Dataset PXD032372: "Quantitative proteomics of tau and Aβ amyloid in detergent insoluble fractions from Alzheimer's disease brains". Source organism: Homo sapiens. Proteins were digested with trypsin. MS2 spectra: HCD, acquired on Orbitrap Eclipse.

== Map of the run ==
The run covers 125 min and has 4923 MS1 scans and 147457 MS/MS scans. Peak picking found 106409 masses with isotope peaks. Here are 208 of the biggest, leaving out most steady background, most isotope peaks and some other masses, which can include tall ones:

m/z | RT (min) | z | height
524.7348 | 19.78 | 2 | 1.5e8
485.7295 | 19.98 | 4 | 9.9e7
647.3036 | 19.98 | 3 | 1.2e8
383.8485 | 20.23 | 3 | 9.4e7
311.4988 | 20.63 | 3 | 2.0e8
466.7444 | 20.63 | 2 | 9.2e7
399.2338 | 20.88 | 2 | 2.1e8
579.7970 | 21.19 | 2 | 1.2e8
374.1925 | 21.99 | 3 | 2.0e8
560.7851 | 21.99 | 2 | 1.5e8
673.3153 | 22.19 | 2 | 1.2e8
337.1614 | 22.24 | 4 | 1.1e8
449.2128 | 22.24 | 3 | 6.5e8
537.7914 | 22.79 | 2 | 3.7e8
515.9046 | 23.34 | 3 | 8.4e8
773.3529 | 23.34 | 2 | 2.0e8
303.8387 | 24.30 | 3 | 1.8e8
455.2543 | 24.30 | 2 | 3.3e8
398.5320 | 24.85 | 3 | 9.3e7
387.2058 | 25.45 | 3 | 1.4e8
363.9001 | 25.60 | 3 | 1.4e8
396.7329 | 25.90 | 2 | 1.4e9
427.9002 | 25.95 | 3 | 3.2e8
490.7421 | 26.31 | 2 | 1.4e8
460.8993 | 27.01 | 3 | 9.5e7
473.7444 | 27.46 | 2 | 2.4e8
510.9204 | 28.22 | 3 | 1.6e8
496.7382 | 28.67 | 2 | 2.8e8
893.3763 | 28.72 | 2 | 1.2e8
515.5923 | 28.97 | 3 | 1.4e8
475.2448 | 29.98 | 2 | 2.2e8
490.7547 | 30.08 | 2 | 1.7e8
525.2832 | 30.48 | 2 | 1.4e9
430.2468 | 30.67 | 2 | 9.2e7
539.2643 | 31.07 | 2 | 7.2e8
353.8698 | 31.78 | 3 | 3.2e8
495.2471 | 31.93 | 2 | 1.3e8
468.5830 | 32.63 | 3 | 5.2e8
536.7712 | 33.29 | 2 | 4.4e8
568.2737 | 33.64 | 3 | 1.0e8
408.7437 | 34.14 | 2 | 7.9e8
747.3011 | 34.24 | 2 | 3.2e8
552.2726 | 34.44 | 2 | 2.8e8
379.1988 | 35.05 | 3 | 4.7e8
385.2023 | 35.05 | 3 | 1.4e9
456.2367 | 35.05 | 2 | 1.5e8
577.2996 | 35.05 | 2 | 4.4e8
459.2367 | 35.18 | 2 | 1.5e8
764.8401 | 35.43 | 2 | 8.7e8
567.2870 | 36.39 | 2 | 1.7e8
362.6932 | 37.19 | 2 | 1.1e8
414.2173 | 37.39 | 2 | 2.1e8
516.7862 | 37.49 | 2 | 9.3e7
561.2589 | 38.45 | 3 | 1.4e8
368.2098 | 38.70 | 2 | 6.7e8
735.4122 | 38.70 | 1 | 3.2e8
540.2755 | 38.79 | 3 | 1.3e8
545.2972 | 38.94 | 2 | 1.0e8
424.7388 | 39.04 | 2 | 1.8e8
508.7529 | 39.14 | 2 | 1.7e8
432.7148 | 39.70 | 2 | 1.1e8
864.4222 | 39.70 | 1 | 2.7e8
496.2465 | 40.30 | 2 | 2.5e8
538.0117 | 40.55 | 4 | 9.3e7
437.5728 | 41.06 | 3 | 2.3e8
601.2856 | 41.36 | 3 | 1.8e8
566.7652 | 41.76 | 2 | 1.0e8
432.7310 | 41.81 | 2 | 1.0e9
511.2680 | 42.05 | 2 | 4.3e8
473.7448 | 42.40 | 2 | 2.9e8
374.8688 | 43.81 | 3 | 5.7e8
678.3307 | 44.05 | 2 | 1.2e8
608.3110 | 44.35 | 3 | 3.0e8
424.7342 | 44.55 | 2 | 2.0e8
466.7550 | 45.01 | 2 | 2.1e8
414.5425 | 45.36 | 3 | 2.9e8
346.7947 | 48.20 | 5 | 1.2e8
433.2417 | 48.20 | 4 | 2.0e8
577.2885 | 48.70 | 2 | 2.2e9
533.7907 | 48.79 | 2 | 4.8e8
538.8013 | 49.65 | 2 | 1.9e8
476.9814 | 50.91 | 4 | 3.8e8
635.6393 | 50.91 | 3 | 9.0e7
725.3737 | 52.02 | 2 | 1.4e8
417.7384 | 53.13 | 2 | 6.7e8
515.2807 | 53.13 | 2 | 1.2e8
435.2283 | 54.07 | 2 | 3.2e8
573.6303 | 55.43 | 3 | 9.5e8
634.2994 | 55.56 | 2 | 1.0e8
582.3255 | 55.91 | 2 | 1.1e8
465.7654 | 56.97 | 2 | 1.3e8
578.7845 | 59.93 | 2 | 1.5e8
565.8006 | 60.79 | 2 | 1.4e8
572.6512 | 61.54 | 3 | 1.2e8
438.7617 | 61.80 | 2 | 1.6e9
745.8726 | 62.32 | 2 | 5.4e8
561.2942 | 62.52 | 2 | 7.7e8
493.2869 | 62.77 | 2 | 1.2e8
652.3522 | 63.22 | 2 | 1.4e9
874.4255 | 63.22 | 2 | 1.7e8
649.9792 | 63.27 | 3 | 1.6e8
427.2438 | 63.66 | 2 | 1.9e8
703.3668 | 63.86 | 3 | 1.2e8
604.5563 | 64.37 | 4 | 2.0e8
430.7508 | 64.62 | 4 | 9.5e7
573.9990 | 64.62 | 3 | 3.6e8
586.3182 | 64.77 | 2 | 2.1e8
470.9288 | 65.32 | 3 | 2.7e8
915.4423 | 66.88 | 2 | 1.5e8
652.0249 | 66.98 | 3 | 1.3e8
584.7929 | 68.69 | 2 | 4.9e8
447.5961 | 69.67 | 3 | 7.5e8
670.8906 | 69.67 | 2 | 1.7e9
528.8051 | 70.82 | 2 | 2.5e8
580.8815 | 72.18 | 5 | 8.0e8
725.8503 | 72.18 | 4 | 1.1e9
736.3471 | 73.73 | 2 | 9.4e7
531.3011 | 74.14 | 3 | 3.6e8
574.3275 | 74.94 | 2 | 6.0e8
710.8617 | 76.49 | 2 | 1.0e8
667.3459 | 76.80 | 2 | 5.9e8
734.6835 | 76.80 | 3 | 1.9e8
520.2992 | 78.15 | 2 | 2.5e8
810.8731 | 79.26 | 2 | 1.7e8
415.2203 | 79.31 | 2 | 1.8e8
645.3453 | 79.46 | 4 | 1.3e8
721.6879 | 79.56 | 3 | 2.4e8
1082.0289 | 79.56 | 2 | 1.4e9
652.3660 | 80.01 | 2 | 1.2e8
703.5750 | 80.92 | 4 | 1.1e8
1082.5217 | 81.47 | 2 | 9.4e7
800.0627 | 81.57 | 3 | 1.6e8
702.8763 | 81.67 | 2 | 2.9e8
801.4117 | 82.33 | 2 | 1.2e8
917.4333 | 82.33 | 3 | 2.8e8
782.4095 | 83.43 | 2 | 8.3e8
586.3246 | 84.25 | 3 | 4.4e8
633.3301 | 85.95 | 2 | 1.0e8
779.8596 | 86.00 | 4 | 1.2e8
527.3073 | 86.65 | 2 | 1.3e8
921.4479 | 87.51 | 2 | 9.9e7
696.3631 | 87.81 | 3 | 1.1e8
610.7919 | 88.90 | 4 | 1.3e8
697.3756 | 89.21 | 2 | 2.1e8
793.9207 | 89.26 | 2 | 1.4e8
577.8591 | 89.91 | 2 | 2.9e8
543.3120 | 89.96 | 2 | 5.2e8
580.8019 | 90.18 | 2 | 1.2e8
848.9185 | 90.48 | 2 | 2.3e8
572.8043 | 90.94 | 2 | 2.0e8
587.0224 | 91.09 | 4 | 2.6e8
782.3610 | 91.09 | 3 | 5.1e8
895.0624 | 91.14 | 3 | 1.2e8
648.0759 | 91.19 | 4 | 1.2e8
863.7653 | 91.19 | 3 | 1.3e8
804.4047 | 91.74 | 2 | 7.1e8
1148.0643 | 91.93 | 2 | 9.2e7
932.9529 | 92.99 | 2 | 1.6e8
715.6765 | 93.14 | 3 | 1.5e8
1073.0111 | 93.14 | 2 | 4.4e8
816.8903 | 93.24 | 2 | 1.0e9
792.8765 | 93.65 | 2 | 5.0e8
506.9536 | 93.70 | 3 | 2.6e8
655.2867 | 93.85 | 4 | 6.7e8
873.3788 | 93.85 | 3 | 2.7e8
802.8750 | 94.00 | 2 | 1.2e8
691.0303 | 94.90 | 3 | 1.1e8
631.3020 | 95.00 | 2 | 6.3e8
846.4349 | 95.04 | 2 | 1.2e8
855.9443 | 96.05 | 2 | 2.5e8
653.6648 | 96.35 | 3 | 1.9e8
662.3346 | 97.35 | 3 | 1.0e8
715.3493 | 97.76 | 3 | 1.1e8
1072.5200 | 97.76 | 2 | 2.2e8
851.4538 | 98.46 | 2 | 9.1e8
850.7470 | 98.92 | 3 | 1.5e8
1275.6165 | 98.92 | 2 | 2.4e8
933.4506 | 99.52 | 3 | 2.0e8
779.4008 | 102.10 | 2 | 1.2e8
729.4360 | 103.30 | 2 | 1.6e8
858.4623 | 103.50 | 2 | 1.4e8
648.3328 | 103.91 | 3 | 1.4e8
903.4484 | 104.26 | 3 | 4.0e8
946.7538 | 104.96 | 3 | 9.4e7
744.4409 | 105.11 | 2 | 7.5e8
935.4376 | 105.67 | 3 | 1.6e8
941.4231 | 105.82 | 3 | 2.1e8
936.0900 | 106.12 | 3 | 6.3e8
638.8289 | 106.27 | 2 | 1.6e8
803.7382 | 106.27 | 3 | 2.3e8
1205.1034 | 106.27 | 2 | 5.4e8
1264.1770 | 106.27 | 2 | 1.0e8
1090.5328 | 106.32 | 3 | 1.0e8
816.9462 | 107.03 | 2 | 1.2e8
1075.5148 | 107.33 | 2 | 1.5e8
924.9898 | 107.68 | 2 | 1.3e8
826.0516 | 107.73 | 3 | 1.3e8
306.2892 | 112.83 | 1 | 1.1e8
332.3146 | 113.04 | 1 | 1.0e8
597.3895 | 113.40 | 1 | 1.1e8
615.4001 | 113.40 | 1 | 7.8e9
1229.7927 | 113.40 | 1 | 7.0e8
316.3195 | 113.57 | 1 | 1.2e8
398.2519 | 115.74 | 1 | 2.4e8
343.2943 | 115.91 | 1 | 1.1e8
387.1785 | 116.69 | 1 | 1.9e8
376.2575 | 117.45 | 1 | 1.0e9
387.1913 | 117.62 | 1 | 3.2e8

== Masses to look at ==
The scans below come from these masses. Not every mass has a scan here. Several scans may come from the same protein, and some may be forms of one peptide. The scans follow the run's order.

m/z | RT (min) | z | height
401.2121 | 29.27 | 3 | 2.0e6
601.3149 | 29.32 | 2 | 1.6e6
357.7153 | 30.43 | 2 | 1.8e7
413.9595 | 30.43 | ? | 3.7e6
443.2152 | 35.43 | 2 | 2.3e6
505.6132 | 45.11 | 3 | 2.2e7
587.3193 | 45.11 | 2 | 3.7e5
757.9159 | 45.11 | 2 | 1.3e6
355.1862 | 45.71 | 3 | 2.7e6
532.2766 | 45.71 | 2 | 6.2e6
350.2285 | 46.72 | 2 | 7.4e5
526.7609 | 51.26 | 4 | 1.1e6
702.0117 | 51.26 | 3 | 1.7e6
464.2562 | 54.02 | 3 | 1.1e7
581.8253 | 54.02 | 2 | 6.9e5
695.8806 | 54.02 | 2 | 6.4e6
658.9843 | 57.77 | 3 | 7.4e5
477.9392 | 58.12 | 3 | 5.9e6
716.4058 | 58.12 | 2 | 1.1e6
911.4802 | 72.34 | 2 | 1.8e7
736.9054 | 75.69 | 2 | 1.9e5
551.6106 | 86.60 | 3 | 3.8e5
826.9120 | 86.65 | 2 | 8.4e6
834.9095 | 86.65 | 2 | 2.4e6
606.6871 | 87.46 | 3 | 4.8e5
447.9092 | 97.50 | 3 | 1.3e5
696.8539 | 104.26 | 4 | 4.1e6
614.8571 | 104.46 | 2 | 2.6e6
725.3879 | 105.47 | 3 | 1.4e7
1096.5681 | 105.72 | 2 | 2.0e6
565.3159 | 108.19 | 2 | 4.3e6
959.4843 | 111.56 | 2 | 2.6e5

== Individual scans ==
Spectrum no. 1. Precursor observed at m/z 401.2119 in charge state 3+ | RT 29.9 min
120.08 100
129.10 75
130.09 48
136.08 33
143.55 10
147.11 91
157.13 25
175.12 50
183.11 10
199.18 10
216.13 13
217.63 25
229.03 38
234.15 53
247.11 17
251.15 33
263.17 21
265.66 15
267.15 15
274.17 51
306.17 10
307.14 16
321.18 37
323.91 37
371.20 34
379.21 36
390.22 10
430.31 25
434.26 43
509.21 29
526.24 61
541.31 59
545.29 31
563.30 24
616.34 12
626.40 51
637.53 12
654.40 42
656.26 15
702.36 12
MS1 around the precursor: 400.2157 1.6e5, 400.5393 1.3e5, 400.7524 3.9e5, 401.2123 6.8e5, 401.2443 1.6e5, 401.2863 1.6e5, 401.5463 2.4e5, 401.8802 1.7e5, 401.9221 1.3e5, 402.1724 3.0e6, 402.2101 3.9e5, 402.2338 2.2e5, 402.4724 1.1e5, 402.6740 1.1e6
Fragment matches:
y(1) +K: 147.11
y(2) +S: 234.15
y(3) +S: 321.18
y(4) +L: 434.26
y(5) +E: 563.30
b(2) +LH: 251.15
b(3) +Q: 379.21
b(4) +M[Oxidation]: 526.24
y(1)-H2O: 129.10
y(1)-NH3: 130.09
y(2)-H2O: 216.13
y(5)-H2O: 545.29
Call: LHQM[Oxidation]IELSSK
Confidence: 99%
Alternative assignments: -
Probably mixed in: KNQIGLK [z=2] - b(3) 371.20, y(4) 430.31, b(5) 541.31, b(6) 654.40

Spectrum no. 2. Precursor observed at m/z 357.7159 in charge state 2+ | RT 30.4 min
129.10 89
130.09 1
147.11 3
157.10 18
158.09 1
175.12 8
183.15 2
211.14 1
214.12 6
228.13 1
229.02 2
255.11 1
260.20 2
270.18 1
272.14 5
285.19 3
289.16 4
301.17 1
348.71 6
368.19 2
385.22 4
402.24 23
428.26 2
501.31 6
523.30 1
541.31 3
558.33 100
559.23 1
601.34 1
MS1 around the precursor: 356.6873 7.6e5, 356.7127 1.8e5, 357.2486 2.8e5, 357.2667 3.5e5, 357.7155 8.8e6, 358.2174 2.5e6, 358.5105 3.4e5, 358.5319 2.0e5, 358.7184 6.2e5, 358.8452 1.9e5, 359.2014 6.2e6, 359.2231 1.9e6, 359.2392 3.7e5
Fragment matches:
y(1) +R: 175.12
y(2) +N: 289.16
y(3) +L: 402.24
y(4) +V: 501.31
y(5) +G: 558.33
b(2) +GV: 157.10
b(3) +G: 214.12
y(1)-NH3: 158.09
y(2)-NH3: 272.14
y(3)-NH3: 385.22
y(5)-NH3: 541.31
a(2): 129.10
precursor-H2O^2: 348.71
LN internal: 228.13
GVL internal: 270.18
Call: GVGVLNR
Confidence: 99%
Alternative assignments: -

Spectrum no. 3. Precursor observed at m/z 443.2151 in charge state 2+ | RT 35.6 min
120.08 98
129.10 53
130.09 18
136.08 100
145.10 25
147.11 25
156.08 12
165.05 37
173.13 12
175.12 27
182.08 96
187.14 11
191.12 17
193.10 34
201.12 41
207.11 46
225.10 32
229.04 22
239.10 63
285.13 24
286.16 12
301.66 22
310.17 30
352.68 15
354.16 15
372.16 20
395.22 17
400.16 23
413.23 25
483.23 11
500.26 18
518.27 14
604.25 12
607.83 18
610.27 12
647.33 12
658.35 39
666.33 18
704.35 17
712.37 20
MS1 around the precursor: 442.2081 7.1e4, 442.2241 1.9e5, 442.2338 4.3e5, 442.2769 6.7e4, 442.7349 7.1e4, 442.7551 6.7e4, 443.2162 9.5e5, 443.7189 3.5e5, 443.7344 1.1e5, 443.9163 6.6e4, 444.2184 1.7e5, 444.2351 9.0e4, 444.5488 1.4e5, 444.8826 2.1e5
Fragment matches:
y(1) +Y: 182.08
y(2) +G: 239.10
y(5) +HSF: 610.27
b(3) +KFH: 413.23
b(4) +S: 500.26
b(5) +F: 647.33
b(6) +G: 704.35
b(6)^2: 352.68
b(3)-H2O: 395.22
b(4)-NH3: 483.23
HS internal: 225.10
FH internal: 285.13
imm. F: 120.08
imm. Y: 136.08
Call: KFHSFGY
Confidence: 95%
Alternative assignments: -

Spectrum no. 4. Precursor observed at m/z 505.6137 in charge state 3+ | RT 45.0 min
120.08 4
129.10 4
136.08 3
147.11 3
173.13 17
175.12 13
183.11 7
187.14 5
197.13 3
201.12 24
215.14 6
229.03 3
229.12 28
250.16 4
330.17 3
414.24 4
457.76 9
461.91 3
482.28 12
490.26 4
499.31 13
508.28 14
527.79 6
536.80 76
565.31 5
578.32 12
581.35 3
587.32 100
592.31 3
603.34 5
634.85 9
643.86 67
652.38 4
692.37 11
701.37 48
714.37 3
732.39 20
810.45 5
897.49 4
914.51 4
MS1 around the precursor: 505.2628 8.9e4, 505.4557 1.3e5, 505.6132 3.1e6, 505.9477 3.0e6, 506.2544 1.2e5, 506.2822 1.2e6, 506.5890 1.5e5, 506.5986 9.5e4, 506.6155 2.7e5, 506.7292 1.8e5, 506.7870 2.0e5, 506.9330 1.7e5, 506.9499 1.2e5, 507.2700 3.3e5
Fragment matches:
y(1) +R: 175.12
y(4) +PAR: 499.31
y(4)^2: 250.16
y(8)^2: 414.24
y(9) +S: 914.51
y(9)^2: 457.76
y(10)^2 +T: 508.28
y(11)^2 +G: 536.80
y(12)^2 +T: 587.32
y(13)^2 +L: 643.86
y(14)^2 +D: 701.37
b(2) +LD: 229.12
y(4)-NH3: 482.28
y(5)-NH3: 581.35
y(6)-NH3: 652.38
y(8)-NH3: 810.45
y(9)-NH3: 897.49
y(11)-H2O^2: 527.79
y(12)-H2O^2: 578.32
y(13)-H2O^2: 634.85
y(14)-H2O^2: 692.37
a(2): 201.12
LT-CO internal: 187.14
VP internal: 197.13
LT internal: 215.14
DLT internal: 330.17
Call: LDLTGTSGTAVPARR
Confidence: 99%
Alternative assignments: -

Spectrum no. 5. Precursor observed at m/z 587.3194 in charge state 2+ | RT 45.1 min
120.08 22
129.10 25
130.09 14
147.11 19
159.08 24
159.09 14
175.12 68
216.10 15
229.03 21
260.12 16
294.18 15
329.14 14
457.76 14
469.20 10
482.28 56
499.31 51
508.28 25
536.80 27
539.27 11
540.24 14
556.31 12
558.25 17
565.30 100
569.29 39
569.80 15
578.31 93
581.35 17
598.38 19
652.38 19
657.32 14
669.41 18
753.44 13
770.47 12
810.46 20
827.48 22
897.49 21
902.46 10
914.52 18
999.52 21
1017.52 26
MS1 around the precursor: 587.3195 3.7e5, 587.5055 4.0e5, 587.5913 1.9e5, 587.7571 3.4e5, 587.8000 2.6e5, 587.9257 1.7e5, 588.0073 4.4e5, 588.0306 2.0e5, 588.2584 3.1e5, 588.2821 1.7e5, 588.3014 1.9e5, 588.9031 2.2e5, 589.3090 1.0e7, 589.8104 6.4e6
Against scan 4, the neutral mass is about 341.20 Da lighter. The two peak together, so the shorter may have broken off the longer in the ion source. Shared peaks include scan 4's y(1), y(4), y(9), y(9)^2, y(10)^2 and y(11)^2.
Fragment matches:
y(1) +R: 175.12
y(4) +PAR: 499.31
y(5) +V: 598.38
y(6) +A: 669.41
y(7) +T: 770.47
y(8) +G: 827.48
y(9) +S: 914.52
y(9)^2: 457.76
y(10)^2 +T: 508.28
y(11)^2 +G: 536.80
b(2) +TG: 159.08
b(3) +T: 260.12
b(11): 999.52
y(4)-NH3: 482.28
y(5)-NH3: 581.35
y(6)-NH3: 652.38
y(7)-NH3: 753.44
y(8)-NH3: 810.46
y(9)-NH3: 897.49
b(4)-H2O: 329.14
b(7)-H2O: 558.25
b(8)-H2O: 657.32
precursor-H2O^2: 578.31
Call: TGTSGTAVPARR
Confidence: 99%
Alternative assignments: -

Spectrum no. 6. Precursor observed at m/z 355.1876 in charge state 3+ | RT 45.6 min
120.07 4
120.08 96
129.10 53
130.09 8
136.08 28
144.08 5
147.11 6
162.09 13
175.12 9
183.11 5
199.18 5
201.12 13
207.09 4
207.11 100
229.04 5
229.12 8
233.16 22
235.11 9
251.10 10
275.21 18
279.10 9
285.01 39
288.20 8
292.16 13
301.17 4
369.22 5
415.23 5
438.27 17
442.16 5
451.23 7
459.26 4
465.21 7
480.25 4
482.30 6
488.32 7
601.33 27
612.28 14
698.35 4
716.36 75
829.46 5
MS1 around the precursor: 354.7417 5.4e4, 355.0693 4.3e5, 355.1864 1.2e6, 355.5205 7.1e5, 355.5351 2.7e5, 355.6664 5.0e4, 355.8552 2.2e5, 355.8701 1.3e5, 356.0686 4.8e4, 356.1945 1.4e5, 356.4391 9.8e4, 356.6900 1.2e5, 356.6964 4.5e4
Fragment matches:
y(1) +K: 147.11
y(2) +K: 275.21
y(3) +Y: 438.27
y(4) +Y: 601.33
y(4)^2: 301.17
y(5) +D: 716.36
y(6)^2 +I: 415.23
b(2) +SF: 235.11
y(1)-H2O: 129.10
y(1)-NH3: 130.09
y(5)-H2O: 698.35
y(7)-NH3^2: 480.25
a(2): 207.11
ID-CO internal: 201.12
ID internal: 229.12
DY-CO internal: 251.10
DY internal: 279.10
YK internal: 292.16
DYY internal: 442.16
imm. F: 120.08
imm. Y: 136.08
Call: SFIDYYKK
Confidence: 99%
Alternative assignments: -

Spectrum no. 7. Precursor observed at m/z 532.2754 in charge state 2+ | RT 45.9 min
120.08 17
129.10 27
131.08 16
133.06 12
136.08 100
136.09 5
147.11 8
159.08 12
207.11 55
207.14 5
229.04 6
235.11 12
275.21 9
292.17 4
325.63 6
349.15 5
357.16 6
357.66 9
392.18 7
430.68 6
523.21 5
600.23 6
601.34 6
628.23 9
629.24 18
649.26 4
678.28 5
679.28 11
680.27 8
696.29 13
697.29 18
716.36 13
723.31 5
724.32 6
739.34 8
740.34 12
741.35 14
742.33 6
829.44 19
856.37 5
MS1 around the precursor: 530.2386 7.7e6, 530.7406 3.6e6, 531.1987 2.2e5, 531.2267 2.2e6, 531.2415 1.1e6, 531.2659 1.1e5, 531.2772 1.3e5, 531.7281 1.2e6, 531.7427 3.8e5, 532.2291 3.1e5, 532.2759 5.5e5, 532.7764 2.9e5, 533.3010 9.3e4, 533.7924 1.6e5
Same neutral mass as scan 6, in a different charge state and at about the same time. The peaks in common include that scan's b(2), y(1), y(2), y(4) and y(5).
Fragment matches:
y(1) +K: 147.11
y(2) +K: 275.21
y(4) +YY: 601.34
y(5) +D: 716.36
y(6) +I: 829.44
b(2) +SF: 235.11
y(1)-H2O: 129.10
a(2): 207.11
YK internal: 292.17
IDY internal: 392.18
imm. F: 120.08
imm. Y: 136.08
Call: SFIDYYKK
Confidence: 99%
Alternative assignments: -

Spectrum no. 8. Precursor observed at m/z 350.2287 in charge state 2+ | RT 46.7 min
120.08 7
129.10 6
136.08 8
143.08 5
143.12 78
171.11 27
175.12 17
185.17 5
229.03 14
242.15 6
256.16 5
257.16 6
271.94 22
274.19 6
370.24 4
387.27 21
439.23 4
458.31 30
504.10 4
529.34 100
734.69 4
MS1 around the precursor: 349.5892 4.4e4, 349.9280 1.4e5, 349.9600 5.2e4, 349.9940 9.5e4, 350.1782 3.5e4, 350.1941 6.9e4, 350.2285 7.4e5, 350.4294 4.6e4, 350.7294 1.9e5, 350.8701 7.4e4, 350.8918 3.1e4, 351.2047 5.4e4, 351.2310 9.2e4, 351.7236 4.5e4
Fragment matches:
y(1) +R: 175.12
y(2) +V: 274.19
y(3) +L: 387.27
y(4) +A: 458.31
y(5) +A: 529.34
b(2) +GL: 171.11
b(3) +A: 242.15
y(2)-NH3: 257.16
y(3)-NH3: 370.24
a(2): 143.12
AA internal: 143.08
LAA internal: 256.16
Call: GLAALVR
Confidence: 98%
Alternative assignments: -

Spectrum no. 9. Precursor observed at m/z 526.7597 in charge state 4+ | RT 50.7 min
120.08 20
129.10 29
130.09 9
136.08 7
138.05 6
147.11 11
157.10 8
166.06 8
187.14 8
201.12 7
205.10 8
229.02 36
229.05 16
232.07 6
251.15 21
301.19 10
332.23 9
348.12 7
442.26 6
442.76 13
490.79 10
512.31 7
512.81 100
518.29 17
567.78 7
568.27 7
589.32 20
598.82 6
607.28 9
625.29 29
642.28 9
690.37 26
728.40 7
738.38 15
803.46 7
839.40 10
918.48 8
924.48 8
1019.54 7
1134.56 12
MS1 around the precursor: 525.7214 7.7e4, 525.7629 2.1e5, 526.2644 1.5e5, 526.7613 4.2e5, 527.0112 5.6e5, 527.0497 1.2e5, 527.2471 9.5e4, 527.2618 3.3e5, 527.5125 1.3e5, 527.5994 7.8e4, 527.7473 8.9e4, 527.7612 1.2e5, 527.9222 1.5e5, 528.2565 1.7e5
Fragment matches:
y(1) +K: 147.11
y(3) +GK: 332.23
y(5) +AN[Deamidated]: 518.29
y(6) +A: 589.32
y(7) +T: 690.37
y(8) +L: 803.46
y(9) +D: 918.48
y(10) +T: 1019.54
y(11) +D: 1134.56
y(11)^2: 567.78
b(2) +LH: 251.15
b(6): 625.29
b(7) +L: 738.38
y(1)-H2O: 129.10
y(1)-NH3: 130.09
b(6)-H2O: 607.28
b(12)-H2O^2: 642.28
TMD internal: 348.12
Call: LHTTGDLTMDTDLTAAN[Deamidated]GKK
Confidence: 95%
Alternative assignments: -

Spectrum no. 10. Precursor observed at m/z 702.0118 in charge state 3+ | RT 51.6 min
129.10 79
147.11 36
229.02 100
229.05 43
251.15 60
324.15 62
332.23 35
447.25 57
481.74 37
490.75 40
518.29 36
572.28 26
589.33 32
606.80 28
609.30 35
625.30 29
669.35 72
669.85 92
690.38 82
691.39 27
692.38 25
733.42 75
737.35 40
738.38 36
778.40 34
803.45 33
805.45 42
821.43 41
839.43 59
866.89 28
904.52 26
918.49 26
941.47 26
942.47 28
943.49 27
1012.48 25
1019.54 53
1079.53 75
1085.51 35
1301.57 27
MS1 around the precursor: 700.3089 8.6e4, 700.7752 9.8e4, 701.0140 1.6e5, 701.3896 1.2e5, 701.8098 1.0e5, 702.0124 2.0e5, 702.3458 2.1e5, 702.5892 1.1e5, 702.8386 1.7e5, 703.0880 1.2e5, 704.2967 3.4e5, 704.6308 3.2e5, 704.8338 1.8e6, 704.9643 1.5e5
Same neutral mass as scan 9, at another charge. Shared peaks include that scan's y(1), y(3), y(5), y(6), y(7), y(8), y(9) and y(10).
Fragment matches:
y(1) +K: 147.11
y(3) +GK: 332.23
y(4) +N[Deamidated]: 447.25
y(5) +A: 518.29
y(6) +A: 589.33
y(7) +T: 690.38
y(8) +L: 803.45
y(9) +D: 918.49
y(10) +T: 1019.54
b(2) +LH: 251.15
b(6): 625.30
b(7) +L: 738.38
b(8) +T: 839.43
b(10) +MD: 1085.51
b(12) +TD: 1301.57
y(1)-H2O: 129.10
b(8)-H2O: 821.43
Call: LHTTGDLTMDTDLTAAN[Deamidated]GKK
Confidence: 95%
Alternative assignments: -

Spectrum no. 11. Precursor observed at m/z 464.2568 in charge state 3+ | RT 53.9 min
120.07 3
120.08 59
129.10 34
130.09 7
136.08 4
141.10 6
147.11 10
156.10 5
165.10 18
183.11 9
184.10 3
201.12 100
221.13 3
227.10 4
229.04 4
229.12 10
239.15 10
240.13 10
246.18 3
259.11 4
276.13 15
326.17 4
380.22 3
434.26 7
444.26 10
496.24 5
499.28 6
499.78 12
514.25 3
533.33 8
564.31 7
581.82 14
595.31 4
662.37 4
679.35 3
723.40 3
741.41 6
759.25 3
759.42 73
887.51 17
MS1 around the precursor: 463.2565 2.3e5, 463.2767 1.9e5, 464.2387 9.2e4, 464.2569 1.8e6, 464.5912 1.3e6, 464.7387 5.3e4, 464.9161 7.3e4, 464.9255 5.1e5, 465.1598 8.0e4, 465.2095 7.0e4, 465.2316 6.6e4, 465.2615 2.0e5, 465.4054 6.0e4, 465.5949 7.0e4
Fragment matches:
y(1) +K: 147.11
y(2) +V: 246.18
y(4) +ST: 434.26
y(5) +V: 533.33
y(6) +E: 662.37
y(7) +P: 759.42
y(7)^2: 380.22
y(8) +K: 887.51
y(8)^2: 444.26
y(10)^2 +FQ: 581.82
b(2) +DL: 229.12
y(1)-H2O: 129.10
y(1)-NH3: 130.09
y(7)-H2O: 741.41
y(9)-H2O^2: 499.28
y(9)-NH3^2: 499.78
b(9)-NH3^2: 514.25
a(2): 201.12
PE internal: 227.10
FQ internal: 276.13
PEV internal: 326.17
imm. F: 120.08
Call: DLFQKPEVSTVK
Confidence: 99%
Alternative assignments: -

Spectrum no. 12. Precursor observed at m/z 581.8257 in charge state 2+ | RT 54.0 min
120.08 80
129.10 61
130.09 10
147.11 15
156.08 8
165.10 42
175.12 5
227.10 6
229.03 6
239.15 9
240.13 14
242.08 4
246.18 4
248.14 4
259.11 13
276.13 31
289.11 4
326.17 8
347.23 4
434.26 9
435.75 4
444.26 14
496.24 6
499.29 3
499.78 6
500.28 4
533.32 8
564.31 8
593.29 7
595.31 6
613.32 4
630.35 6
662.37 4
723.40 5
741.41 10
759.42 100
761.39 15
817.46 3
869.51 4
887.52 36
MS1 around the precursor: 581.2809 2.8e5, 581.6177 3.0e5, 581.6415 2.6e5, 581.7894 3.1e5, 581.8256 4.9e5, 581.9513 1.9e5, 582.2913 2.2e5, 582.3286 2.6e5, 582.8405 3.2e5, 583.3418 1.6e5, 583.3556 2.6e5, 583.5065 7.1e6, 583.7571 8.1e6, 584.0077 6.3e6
Against scan 11, this peptide measures about 228.11 Da lighter. The two peak together, so the shorter may have broken off the longer in the ion source. The peaks in common include scan 11's y(1), y(2), y(4), y(5), y(6), y(7), y(8) and y(8)^2.
Fragment matches:
y(1) +K: 147.11
y(2) +V: 246.18
y(3) +T: 347.23
y(4) +S: 434.26
y(5) +V: 533.32
y(6) +E: 662.37
y(7) +P: 759.42
y(8) +K: 887.52
y(8)^2: 444.26
b(2) +FQ: 276.13
y(1)-H2O: 129.10
y(1)-NH3: 130.09
y(7)-H2O: 741.41
y(8)-H2O: 869.51
y(8)-NH3^2: 435.75
y(9)-H2O^2: 499.29
b(2)-NH3: 259.11
a(2): 248.14
PE internal: 227.10
PEV internal: 326.17
PEVSTV internal: 613.32
imm. F: 120.08
Call: FQKPEVSTVK
Confidence: 99%
Alternative assignments: -

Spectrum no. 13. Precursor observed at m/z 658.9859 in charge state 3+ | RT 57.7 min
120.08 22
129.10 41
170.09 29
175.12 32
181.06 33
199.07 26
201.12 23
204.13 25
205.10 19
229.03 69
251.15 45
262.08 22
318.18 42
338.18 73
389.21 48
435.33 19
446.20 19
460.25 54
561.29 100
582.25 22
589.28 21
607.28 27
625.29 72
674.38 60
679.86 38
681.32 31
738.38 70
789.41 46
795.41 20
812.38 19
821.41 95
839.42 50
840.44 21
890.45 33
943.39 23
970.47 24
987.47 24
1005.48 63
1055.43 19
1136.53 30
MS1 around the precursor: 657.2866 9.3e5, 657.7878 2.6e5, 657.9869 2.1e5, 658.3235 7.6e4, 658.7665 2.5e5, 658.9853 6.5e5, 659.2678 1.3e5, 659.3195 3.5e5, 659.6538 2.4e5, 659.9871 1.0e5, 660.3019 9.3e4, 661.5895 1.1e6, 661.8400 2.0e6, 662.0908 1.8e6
Compared with scan 9, this peptide measures about 129.07 Da lighter. The peaks in common include that scan's b(2), b(6) and b(7). Shifted by that mass: that scan's y(5) to 389.21 (y(4) here), y(6) to 460.25 (y(5) here), y(7) to 561.29 (y(6) here), y(8) to 674.38 (y(7) here), y(9) to 789.41 (y(8) here).
Fragment matches:
y(2) +GK: 204.13
y(3) +N: 318.18
y(4) +A: 389.21
y(5) +A: 460.25
y(6) +T: 561.29
y(7) +L: 674.38
y(8) +D: 789.41
y(9) +T: 890.45
y(10) +D: 1005.48
y(11) +M: 1136.53
y(16)^2: 812.38
b(2) +LH: 251.15
b(6): 625.29
b(7) +L: 738.38
b(8) +T: 839.42
b(9) +M: 970.47
y(1)-H2O: 129.10
y(10)-H2O: 987.47
b(6)-H2O: 607.28
b(8)-H2O: 821.41
Call: LHTTGDLTMDTDLTAANGK
Confidence: 99%
Alternative assignments: -

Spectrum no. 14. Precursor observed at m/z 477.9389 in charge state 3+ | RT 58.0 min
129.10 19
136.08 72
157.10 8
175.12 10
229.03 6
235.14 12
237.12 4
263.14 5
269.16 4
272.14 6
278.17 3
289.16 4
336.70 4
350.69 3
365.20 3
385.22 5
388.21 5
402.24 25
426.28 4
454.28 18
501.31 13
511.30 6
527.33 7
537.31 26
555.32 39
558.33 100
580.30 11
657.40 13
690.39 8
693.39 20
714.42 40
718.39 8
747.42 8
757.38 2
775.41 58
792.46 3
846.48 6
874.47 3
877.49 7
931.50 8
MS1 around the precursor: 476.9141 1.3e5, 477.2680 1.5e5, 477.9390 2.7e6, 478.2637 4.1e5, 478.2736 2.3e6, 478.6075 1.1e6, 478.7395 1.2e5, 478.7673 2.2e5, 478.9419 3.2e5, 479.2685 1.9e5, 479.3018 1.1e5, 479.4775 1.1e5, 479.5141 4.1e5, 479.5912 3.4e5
Compared with scan 2, the neutral mass is about 717.38 Da heavier. Shared peaks include that scan's y(1), y(2), y(3), y(4) and y(5). Moved by the same mass: that scan's b(2) to 874.47 (b(8) here), b(3) to 931.50 (b(9) here).
Fragment matches:
y(1) +R: 175.12
y(2) +N: 289.16
y(3) +L: 402.24
y(4) +V: 501.31
y(5) +G: 558.33
y(6) +V: 657.40
y(7) +G: 714.42
y(8) +Y: 877.49
b(4): 454.28
b(5) +T: 555.32
b(5)^2: 278.17
b(6) +Y: 718.39
b(7) +G: 775.41
b(7)^2: 388.21
b(8) +V: 874.47
b(9) +G: 931.50
y(2)-NH3: 272.14
y(3)-NH3: 385.22
b(5)-H2O: 537.31
b(5)-H2O^2: 269.16
b(6)-H2O^2: 350.69
a(4): 426.28
a(5): 527.33
a(6): 690.39
a(7): 747.42
a(8): 846.48
imm. Y: 136.08
Call: RSPLTYGVGVLNR
Confidence: 99%
Alternative assignments: -

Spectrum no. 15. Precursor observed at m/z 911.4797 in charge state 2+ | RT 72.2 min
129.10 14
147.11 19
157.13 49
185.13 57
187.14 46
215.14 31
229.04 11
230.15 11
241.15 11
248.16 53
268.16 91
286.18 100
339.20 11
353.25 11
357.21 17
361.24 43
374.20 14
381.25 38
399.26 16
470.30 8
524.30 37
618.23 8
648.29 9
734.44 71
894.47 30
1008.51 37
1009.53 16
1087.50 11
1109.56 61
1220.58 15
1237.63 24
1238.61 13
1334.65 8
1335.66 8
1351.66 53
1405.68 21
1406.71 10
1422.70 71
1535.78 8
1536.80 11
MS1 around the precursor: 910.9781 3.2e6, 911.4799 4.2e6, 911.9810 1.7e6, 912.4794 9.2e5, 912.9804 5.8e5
Fragment matches:
y(1) +K: 147.11
y(2) +T: 248.16
y(3) +I: 361.24
y(4) +Y: 524.30
y(6) +PL: 734.44
y(7) +C[Carbamidomethyl]: 894.47
y(8) +N: 1008.51
y(9) +T: 1109.56
y(10) +Q: 1237.63
y(11) +N: 1351.66
y(12) +A: 1422.70
y(13) +I: 1535.78
b(2) +AI: 185.13
b(3) +T: 286.18
b(4) +I: 399.26
b(5) +A: 470.30
b(10): 1087.50
y(1)-H2O: 129.10
y(2)-H2O: 230.15
y(10)-NH3: 1220.58
y(11)-NH3: 1334.65
y(12)-NH3: 1405.68
b(3)-H2O: 268.16
b(4)-H2O: 381.25
a(2): 157.13
IT-CO internal: 187.14
IT internal: 215.14
PLY internal: 374.20
y(11)-NH3 13C: 1335.66
Call: AITIANQTNC[Carbamidomethyl]PLYITK picked at isotope +1
Confidence: 90%
Alternative assignments: -

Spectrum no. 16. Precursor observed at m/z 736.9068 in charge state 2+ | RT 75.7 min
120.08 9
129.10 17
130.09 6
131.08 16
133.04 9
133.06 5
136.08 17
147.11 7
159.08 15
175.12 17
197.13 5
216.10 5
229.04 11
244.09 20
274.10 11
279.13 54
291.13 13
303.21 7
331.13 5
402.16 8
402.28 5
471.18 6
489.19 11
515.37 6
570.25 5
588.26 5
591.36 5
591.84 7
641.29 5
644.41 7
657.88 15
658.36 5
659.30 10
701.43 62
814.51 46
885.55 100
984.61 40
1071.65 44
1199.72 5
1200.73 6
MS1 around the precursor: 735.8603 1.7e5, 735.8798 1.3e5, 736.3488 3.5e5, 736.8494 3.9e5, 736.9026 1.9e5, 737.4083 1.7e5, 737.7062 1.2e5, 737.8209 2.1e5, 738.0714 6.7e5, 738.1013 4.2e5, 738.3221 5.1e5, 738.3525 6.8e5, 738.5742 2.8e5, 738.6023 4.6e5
Fragment matches:
y(1) +R: 175.12
y(2) +K: 303.21
y(3) +V: 402.28
y(4) +L: 515.37
y(5) +E: 644.41
y(6) +G: 701.43
y(7) +L: 814.51
y(8) +A: 885.55
y(9) +V: 984.61
y(10) +S: 1071.65
y(11) +Q: 1199.72
y(12)^2 +D: 657.88
b(2) +SA: 159.08
b(3) +D: 274.10
b(4) +Q: 402.16
b(5) +S: 489.19
b(6) +V: 588.26
b(7) +A: 659.30
y(11)-H2O^2: 591.36
y(11)-NH3^2: 591.84
b(5)-H2O: 471.18
b(6)-H2O: 570.25
b(7)-H2O: 641.29
a(2): 131.08
QS internal: 216.10
DQ internal: 244.09
DQS internal: 331.13
y(11) 13C: 1200.73
Call: SADQSVALGELVKR
Confidence: 99%
Alternative assignments: -

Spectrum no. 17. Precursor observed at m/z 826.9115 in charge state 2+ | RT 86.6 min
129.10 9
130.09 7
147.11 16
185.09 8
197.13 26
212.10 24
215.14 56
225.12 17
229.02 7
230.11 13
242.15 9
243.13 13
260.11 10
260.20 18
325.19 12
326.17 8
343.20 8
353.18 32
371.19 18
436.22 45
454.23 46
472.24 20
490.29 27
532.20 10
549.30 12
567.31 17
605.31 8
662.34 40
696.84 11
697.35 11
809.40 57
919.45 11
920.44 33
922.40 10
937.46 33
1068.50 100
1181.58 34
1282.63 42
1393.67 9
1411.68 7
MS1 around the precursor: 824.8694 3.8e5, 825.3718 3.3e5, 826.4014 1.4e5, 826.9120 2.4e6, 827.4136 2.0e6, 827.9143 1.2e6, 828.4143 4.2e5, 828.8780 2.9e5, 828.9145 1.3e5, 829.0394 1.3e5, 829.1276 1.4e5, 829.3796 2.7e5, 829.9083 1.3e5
Fragment matches:
y(1) +K: 147.11
y(2) +I: 260.20
y(4) +TE: 490.29
y(5) +D: 605.31
y(6) +G: 662.34
y(7) +F: 809.40
y(8) +Q: 937.46
y(9) +M: 1068.50
y(10) +L: 1181.58
y(11) +T: 1282.63
b(2) +EI: 243.13
b(3) +Q: 371.19
b(4) +T: 472.24
y(1)-H2O: 129.10
y(1)-NH3: 130.09
y(8)-H2O: 919.45
y(8)-NH3: 920.44
y(12)-NH3: 1393.67
y(12)-H2O^2: 696.84
b(2)-H2O: 225.12
b(3)-H2O: 353.18
b(4)-H2O: 454.23
b(5)-H2O: 567.31
a(2): 215.14
a(3): 343.20
QT-H2O internal: 212.10
QT internal: 230.11
IQ internal: 242.15
MQ internal: 260.11
y(12)-H2O^2 13C: 697.35
Call: EIQTLMQFGDTEIK
Confidence: 99%
Alternative assignments: -

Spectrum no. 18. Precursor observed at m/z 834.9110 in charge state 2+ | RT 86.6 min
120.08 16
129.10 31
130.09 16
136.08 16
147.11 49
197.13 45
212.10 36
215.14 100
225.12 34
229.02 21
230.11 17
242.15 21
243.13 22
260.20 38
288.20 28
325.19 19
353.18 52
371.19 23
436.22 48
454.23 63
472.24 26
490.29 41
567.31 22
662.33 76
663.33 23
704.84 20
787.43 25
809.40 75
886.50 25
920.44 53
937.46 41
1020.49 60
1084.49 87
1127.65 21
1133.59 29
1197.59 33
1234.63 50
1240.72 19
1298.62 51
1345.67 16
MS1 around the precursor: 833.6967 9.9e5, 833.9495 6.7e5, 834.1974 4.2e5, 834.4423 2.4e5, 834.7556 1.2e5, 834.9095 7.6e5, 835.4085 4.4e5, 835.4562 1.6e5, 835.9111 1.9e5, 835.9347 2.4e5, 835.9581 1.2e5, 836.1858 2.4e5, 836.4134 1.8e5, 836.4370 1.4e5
Compared with scan 17, the neutral mass is about 16.00 Da heavier. Recurring here: scan 17's b(3), b(4), y(1), y(2), y(4), y(6), y(7) and y(8). Moved by the same mass: scan 17's y(9) to 1084.49, y(10) to 1197.59, y(11) to 1298.62.
Fragment matches:
y(1) +K: 147.11
y(2) +I: 260.20
y(4) +TE: 490.29
y(6) +GD: 662.33
y(7) +F: 809.40
y(8) +Q: 937.46
y(9) +M[Oxidation]: 1084.49
y(10) +L: 1197.59
y(11) +T: 1298.62
b(2) +EI: 243.13
b(3) +Q: 371.19
b(4) +T: 472.24
y(1)-H2O: 129.10
y(1)-NH3: 130.09
y(8)-NH3: 920.44
y(9)-CH4SO: 1020.49
y(10)-CH4SO: 1133.59
y(11)-CH4SO: 1234.63
y(12)-H2O^2: 704.84
b(2)-H2O: 225.12
b(3)-H2O: 353.18
b(4)-H2O: 454.23
b(5)-H2O: 567.31
a(2): 215.14
QT-H2O internal: 212.10
QT internal: 230.11
IQ internal: 242.15
imm. F: 120.08
Call: EIQTLM[Oxidation]QFGDTEIK
Confidence: 99%
Alternative assignments: -

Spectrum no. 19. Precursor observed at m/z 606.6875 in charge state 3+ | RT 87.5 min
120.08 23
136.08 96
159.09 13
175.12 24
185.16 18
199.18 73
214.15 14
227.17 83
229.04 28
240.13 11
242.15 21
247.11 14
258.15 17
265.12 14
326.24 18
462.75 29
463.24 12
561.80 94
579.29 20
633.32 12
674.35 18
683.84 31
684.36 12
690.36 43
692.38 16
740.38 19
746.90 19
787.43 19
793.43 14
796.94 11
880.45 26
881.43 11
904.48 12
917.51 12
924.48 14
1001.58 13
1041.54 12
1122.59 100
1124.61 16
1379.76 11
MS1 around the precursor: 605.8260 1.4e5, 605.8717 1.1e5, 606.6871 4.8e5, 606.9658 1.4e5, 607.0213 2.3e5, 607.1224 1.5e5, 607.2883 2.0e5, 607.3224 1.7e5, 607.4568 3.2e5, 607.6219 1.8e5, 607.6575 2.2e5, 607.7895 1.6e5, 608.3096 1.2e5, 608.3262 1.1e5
Fragment matches:
y(1) +R: 175.12
y(6): 674.35
y(7) +L: 787.43
y(8) +H: 924.48
y(8)^2: 462.75
y(10) +PT: 1122.59
y(10)^2: 561.80
y(13)^2 +SGI: 690.36
y(14)^2 +I: 746.90
b(2) +LL: 227.17
b(3) +V: 326.24
a(2): 199.18
ISG-H2O internal: 240.13
ISG internal: 258.15
Call: LLVISGIPTHLDEGVVR
Confidence: 99%
Alternative assignments: -

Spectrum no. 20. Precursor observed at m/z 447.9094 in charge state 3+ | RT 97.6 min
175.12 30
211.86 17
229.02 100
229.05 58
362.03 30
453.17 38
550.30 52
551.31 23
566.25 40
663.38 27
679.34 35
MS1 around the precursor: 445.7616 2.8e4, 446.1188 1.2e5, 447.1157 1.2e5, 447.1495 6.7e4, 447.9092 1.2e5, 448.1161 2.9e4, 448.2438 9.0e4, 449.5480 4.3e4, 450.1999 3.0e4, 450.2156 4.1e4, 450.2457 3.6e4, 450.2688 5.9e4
Fragment matches:
y(1) +R: 175.12
y(4) +DFI: 550.30
y(5) +L: 663.38
b(4): 453.17
b(5) +L: 566.25
b(6) +I: 679.34
Call: DAHELILDFIR
Confidence: 99%
Alternative assignments: -

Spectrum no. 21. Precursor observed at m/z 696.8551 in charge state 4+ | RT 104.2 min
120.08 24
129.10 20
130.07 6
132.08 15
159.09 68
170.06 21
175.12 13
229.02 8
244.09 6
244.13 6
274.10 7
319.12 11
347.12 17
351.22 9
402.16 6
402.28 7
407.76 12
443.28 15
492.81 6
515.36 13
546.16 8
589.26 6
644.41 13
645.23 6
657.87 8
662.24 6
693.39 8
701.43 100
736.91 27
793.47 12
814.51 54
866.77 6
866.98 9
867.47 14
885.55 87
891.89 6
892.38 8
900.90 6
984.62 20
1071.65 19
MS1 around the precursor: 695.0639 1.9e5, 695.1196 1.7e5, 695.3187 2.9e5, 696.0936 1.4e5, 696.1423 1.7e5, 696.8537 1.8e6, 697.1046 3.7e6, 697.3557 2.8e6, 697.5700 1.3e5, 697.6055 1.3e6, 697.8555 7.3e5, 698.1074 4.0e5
Against scan 16, this peptide measures about 1311.59 Da heavier. The peaks in common include scan 16's y(4), y(5), y(6), y(7), y(8), y(9), y(10) and y(12)^2.
Fragment matches:
y(1) +R: 175.12
y(3) +VK: 402.28
y(4) +L: 515.36
y(5) +E: 644.41
y(6) +G: 701.43
y(6)^2: 351.22
y(7) +L: 814.51
y(7)^2: 407.76
y(8) +A: 885.55
y(8)^2: 443.28
y(9) +V: 984.62
y(9)^2: 492.81
y(10) +S: 1071.65
y(12)^2 +DQ: 657.87
y(13)^2 +A: 693.39
y(14)^2 +S: 736.91
y(16)^2 +FI: 866.98
y(23)^3: 866.77
b(2) +WC[Carbamidomethyl]: 347.12
b(15)^2: 900.90
b(15)-H2O^2: 891.89
b(15)-NH3^2: 892.38
a(2): 319.12
DQ internal: 244.09
DK internal: 244.13
SAD internal: 274.10
SADQ internal: 402.16
imm. F: 120.08
imm. W: 159.09
Call: WC[Carbamidomethyl]TDVFDKFISADQSVALGELVKR
Confidence: 99%
Alternative assignments: -

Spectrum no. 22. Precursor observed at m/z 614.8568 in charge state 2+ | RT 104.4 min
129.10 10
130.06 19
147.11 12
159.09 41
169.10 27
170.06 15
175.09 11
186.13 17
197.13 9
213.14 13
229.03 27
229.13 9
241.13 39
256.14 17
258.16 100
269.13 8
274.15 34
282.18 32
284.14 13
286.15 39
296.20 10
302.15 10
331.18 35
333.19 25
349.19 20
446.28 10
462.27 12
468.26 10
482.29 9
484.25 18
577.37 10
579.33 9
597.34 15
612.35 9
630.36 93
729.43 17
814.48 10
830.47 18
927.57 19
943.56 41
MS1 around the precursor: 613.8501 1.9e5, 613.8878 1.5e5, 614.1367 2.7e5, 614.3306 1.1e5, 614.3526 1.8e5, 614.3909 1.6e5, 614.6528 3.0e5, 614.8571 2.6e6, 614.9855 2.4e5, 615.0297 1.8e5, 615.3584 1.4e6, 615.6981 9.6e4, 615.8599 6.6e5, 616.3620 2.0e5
Fragment matches:
y(1) +K: 147.11
y(2) +W[Oxidation]: 349.19
y(3) +I: 462.27
y(5) +PA: 630.36
y(6) +V: 729.43
y(7) +T: 830.47
y(8) +I: 943.56
b(2) +WV: 286.15
y(1)-H2O: 129.10
y(2)-H2O: 331.18
a(2): 258.16
PA internal: 169.10
VP internal: 197.13
PAI internal: 282.18
imm. W: 159.09
Call: WVITVPAIW[Oxidation]K
Confidence: 55%
Alternative assignments: WVITVP[Oxidation]AIWK (15%)
Positional isomers that this scan does not fully resolve.

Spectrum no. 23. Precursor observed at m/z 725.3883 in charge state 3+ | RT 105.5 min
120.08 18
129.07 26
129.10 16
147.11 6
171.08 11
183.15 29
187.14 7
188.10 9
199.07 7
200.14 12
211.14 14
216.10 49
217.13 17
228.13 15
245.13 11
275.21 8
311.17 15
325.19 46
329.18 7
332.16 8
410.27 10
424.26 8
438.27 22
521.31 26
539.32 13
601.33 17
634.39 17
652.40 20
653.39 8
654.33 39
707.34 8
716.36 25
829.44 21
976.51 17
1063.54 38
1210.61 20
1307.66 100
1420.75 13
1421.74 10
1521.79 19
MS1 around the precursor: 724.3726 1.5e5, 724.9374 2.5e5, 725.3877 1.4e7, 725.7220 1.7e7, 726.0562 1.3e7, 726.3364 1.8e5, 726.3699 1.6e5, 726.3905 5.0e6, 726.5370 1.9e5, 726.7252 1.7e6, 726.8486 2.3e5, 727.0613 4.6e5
Against scan 6, this peptide measures about 1110.60 Da heavier. The peaks in common include scan 6's y(1), y(2), y(3), y(4) and y(5).
Fragment matches:
y(1) +K: 147.11
y(2) +K: 275.21
y(3) +Y: 438.27
y(4) +Y: 601.33
y(5) +D: 716.36
y(6) +I: 829.44
y(7) +F: 976.51
y(8) +S: 1063.54
y(9) +F: 1210.61
y(10) +P: 1307.66
y(10)^2: 654.33
y(11) +L: 1420.75
y(12) +T: 1521.79
b(2) +TN: 216.10
y(1)-H2O: 129.10
b(2)-NH3: 199.07
a(2): 188.10
PL-CO internal: 183.15
LN-CO internal: 200.14
PL internal: 211.14
PF-CO internal: 217.13
LN internal: 228.13
PF internal: 245.13
NIT-H2O internal: 311.17
NPL internal: 325.19
NIT internal: 329.18
PFS internal: 332.16
PLNIT internal: 539.32
PLNITL internal: 652.40
PFSFID internal: 707.34
imm. F: 120.08
Call: TNPLNITLPFSFIDYYKK
Confidence: 98%
Alternative assignments: -

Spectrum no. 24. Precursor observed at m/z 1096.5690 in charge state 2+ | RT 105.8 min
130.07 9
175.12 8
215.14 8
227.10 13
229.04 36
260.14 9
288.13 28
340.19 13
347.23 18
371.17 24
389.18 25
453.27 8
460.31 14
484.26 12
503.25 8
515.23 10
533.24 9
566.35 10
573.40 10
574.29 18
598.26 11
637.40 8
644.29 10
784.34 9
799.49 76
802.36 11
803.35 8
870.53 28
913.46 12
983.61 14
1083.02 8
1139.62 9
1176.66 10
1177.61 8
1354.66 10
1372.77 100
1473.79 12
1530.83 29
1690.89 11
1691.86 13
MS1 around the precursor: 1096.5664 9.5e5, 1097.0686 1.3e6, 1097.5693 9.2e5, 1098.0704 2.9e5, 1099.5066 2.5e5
Fragment matches:
y(3) +LSK: 347.23
y(4) +I: 460.31
y(5) +I: 573.40
y(7) +PE: 799.49
y(8) +A: 870.53
y(9) +L: 983.61
y(12) +PEY: 1372.77
y(13) +T: 1473.79
y(14) +G: 1530.83
y(15) +C[Carbamidomethyl]: 1690.89
b(2) +TW: 288.13
b(3) +T: 389.18
b(3)-H2O: 371.17
b(4)-H2O: 484.26
b(5)-H2O: 644.29
b(7)-H2O: 802.36
a(2): 260.14
TL internal: 215.14
PE internal: 227.10
PEI internal: 340.19
PEYL internal: 503.25
PEYLA internal: 574.29
Call: TWTLC[Carbamidomethyl]GTPEYLAPEIILSK
Confidence: 99%
Alternative assignments: -

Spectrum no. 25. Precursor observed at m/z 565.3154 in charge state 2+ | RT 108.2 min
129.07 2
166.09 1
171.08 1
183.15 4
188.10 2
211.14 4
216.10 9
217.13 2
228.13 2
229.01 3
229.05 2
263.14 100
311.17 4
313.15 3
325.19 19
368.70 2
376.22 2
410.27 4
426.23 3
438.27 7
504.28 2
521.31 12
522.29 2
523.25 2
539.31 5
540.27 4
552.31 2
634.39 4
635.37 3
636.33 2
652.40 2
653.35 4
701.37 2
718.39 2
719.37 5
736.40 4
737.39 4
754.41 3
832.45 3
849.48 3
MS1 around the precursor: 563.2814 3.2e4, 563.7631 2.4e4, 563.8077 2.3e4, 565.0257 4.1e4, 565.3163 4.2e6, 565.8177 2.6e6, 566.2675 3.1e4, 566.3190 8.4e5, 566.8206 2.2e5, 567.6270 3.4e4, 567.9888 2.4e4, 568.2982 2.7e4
Compared with scan 23, this peptide measures about 1044.53 Da lighter. Recurring here: that scan's b(2). Moved by the same mass: scan 23's y(9) to 166.09 (y(1) here), y(10) to 263.14 (y(2) here), y(11) to 376.22 (y(3) here).
Fragment matches:
y(1) +F: 166.09
y(2) +P: 263.14
y(3) +L: 376.22
b(2) +TN: 216.10
b(3) +P: 313.15
b(4) +L: 426.23
b(5) +N: 540.27
b(6) +I: 653.35
b(7) +T: 754.41
b(5)-NH3: 523.25
b(6)-NH3: 636.33
b(7)-H2O: 736.40
b(7)-NH3: 737.39
b(8)-H2O: 849.48
a(2): 188.10
PL-CO internal: 183.15
PL internal: 211.14
LN internal: 228.13
NPL internal: 325.19
PLNI internal: 438.27
PLNIT internal: 539.31
PLNITL internal: 652.40
Call: TNPLNITLPF
Confidence: 99%
Alternative assignments: -

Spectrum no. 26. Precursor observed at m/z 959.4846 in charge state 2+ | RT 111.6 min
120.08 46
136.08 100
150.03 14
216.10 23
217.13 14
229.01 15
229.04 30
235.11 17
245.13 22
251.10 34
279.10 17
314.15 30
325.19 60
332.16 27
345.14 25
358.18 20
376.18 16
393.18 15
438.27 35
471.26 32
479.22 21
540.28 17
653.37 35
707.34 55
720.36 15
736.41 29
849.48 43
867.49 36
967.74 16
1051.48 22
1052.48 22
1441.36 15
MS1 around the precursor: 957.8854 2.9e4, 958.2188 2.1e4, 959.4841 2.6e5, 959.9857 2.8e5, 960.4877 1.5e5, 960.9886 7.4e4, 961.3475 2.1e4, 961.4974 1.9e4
Relative to scan 23, the neutral mass is about 256.19 Da lighter. Shared peaks include scan 23's b(2). Moved by the same mass: that scan's y(4) to 345.14 (y(2) here), y(10) to 1051.48 (y(8) here).
Fragment matches:
y(2) +YY: 345.14
y(8): 1051.48
b(2) +TN: 216.10
b(5) +PLN: 540.28
b(6) +I: 653.37
b(8) +TL: 867.49
b(7)-H2O: 736.41
b(8)-H2O: 849.48
FS internal: 235.11
PF internal: 245.13
DY-CO internal: 251.10
DY internal: 279.10
NPL internal: 325.19
PFS internal: 332.16
PLNI internal: 438.27
PFSFID internal: 707.34
imm. F: 120.08
imm. Y: 136.08
y(8) 13C: 1052.48
Call: TNPLNITLPFSFIDYY
Confidence: 90%
Alternative assignments: -

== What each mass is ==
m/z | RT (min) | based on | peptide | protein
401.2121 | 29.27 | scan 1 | LHQM[Oxidation]IELSSK | HSPA12A
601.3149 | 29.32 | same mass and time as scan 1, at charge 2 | LHQM[Oxidation]IELSSK | HSPA12A
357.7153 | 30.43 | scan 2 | GVGVLNR | HSPA12A (or a close relative)
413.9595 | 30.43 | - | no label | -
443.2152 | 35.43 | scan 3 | KFHSFGY | HSPA12A
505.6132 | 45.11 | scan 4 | LDLTGTSGTAVPARR | HSPA12A
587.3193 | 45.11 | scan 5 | TGTSGTAVPARR | HSPA12A
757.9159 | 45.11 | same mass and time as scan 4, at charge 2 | LDLTGTSGTAVPARR | HSPA12A
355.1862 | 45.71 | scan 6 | SFIDYYKK | HSPA12A
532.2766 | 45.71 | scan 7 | SFIDYYKK | HSPA12A
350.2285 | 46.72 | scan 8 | GLAALVR | PANK4
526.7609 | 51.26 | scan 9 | LHTTGDLTMDTDLTAAN[Deamidated]GKK | HSPA12A
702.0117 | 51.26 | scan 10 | LHTTGDLTMDTDLTAAN[Deamidated]GKK | HSPA12A
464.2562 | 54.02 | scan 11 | DLFQKPEVSTVK | HSPA12A
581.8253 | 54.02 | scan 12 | FQKPEVSTVK | HSPA12A
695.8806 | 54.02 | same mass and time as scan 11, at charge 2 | DLFQKPEVSTVK | HSPA12A
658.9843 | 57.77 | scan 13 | LHTTGDLTMDTDLTAANGK | HSPA12A
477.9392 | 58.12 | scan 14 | RSPLTYGVGVLNR | HSPA12A (or a close relative)
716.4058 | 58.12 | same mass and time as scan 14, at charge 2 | RSPLTYGVGVLNR | HSPA12A (or a close relative)
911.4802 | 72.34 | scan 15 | AITIANQTNC[Carbamidomethyl]PLYITK picked at isotope +1 | DPYSL2
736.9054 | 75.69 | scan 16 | SADQSVALGELVKR | HSPA12A
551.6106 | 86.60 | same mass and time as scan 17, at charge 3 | EIQTLMQFGDTEIK | HSPA12A
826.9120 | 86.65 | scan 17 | EIQTLMQFGDTEIK | HSPA12A
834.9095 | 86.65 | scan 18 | EIQTLM[Oxidation]QFGDTEIK | HSPA12A
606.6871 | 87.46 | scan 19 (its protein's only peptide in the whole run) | LLVISGIPTHLDEGVVR | HECTD4 (rests on one peptide)
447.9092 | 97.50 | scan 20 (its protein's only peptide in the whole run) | DAHELILDFIR | SPIRE2 (rests on one peptide)
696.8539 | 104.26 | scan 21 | WC[Carbamidomethyl]TDVFDKFISADQSVALGELVKR | HSPA12A
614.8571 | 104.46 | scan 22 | WVITVPAIW[Oxidation]K (uncertain) | HSPA12A (or a close relative), if the peptide is right
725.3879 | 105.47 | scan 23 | TNPLNITLPFSFIDYYKK | HSPA12A
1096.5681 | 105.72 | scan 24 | TWTLC[Carbamidomethyl]GTPEYLAPEIILSK | PRKACB (or a close relative)
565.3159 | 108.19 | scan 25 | TNPLNITLPF | HSPA12A
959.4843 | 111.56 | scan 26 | TNPLNITLPFSFIDYY | HSPA12A

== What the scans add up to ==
- Scans 1, 2, 3, 4, 5, 6, 7, 9, 10, 11, 12, 13, 14, 16, 17, 18, 21, 23, 25 and 26: 17 peptides of Heat shock 70 kDa protein 12A (HSPA12A, O43301). These scans cover residues 110-116, 143-162, 251-260, 398-415, 465-476, 532-544, 563-586 and 626-654 of its 675 residues. 2 of the peptides could also come from a close relative. Scan 22 may belong here too.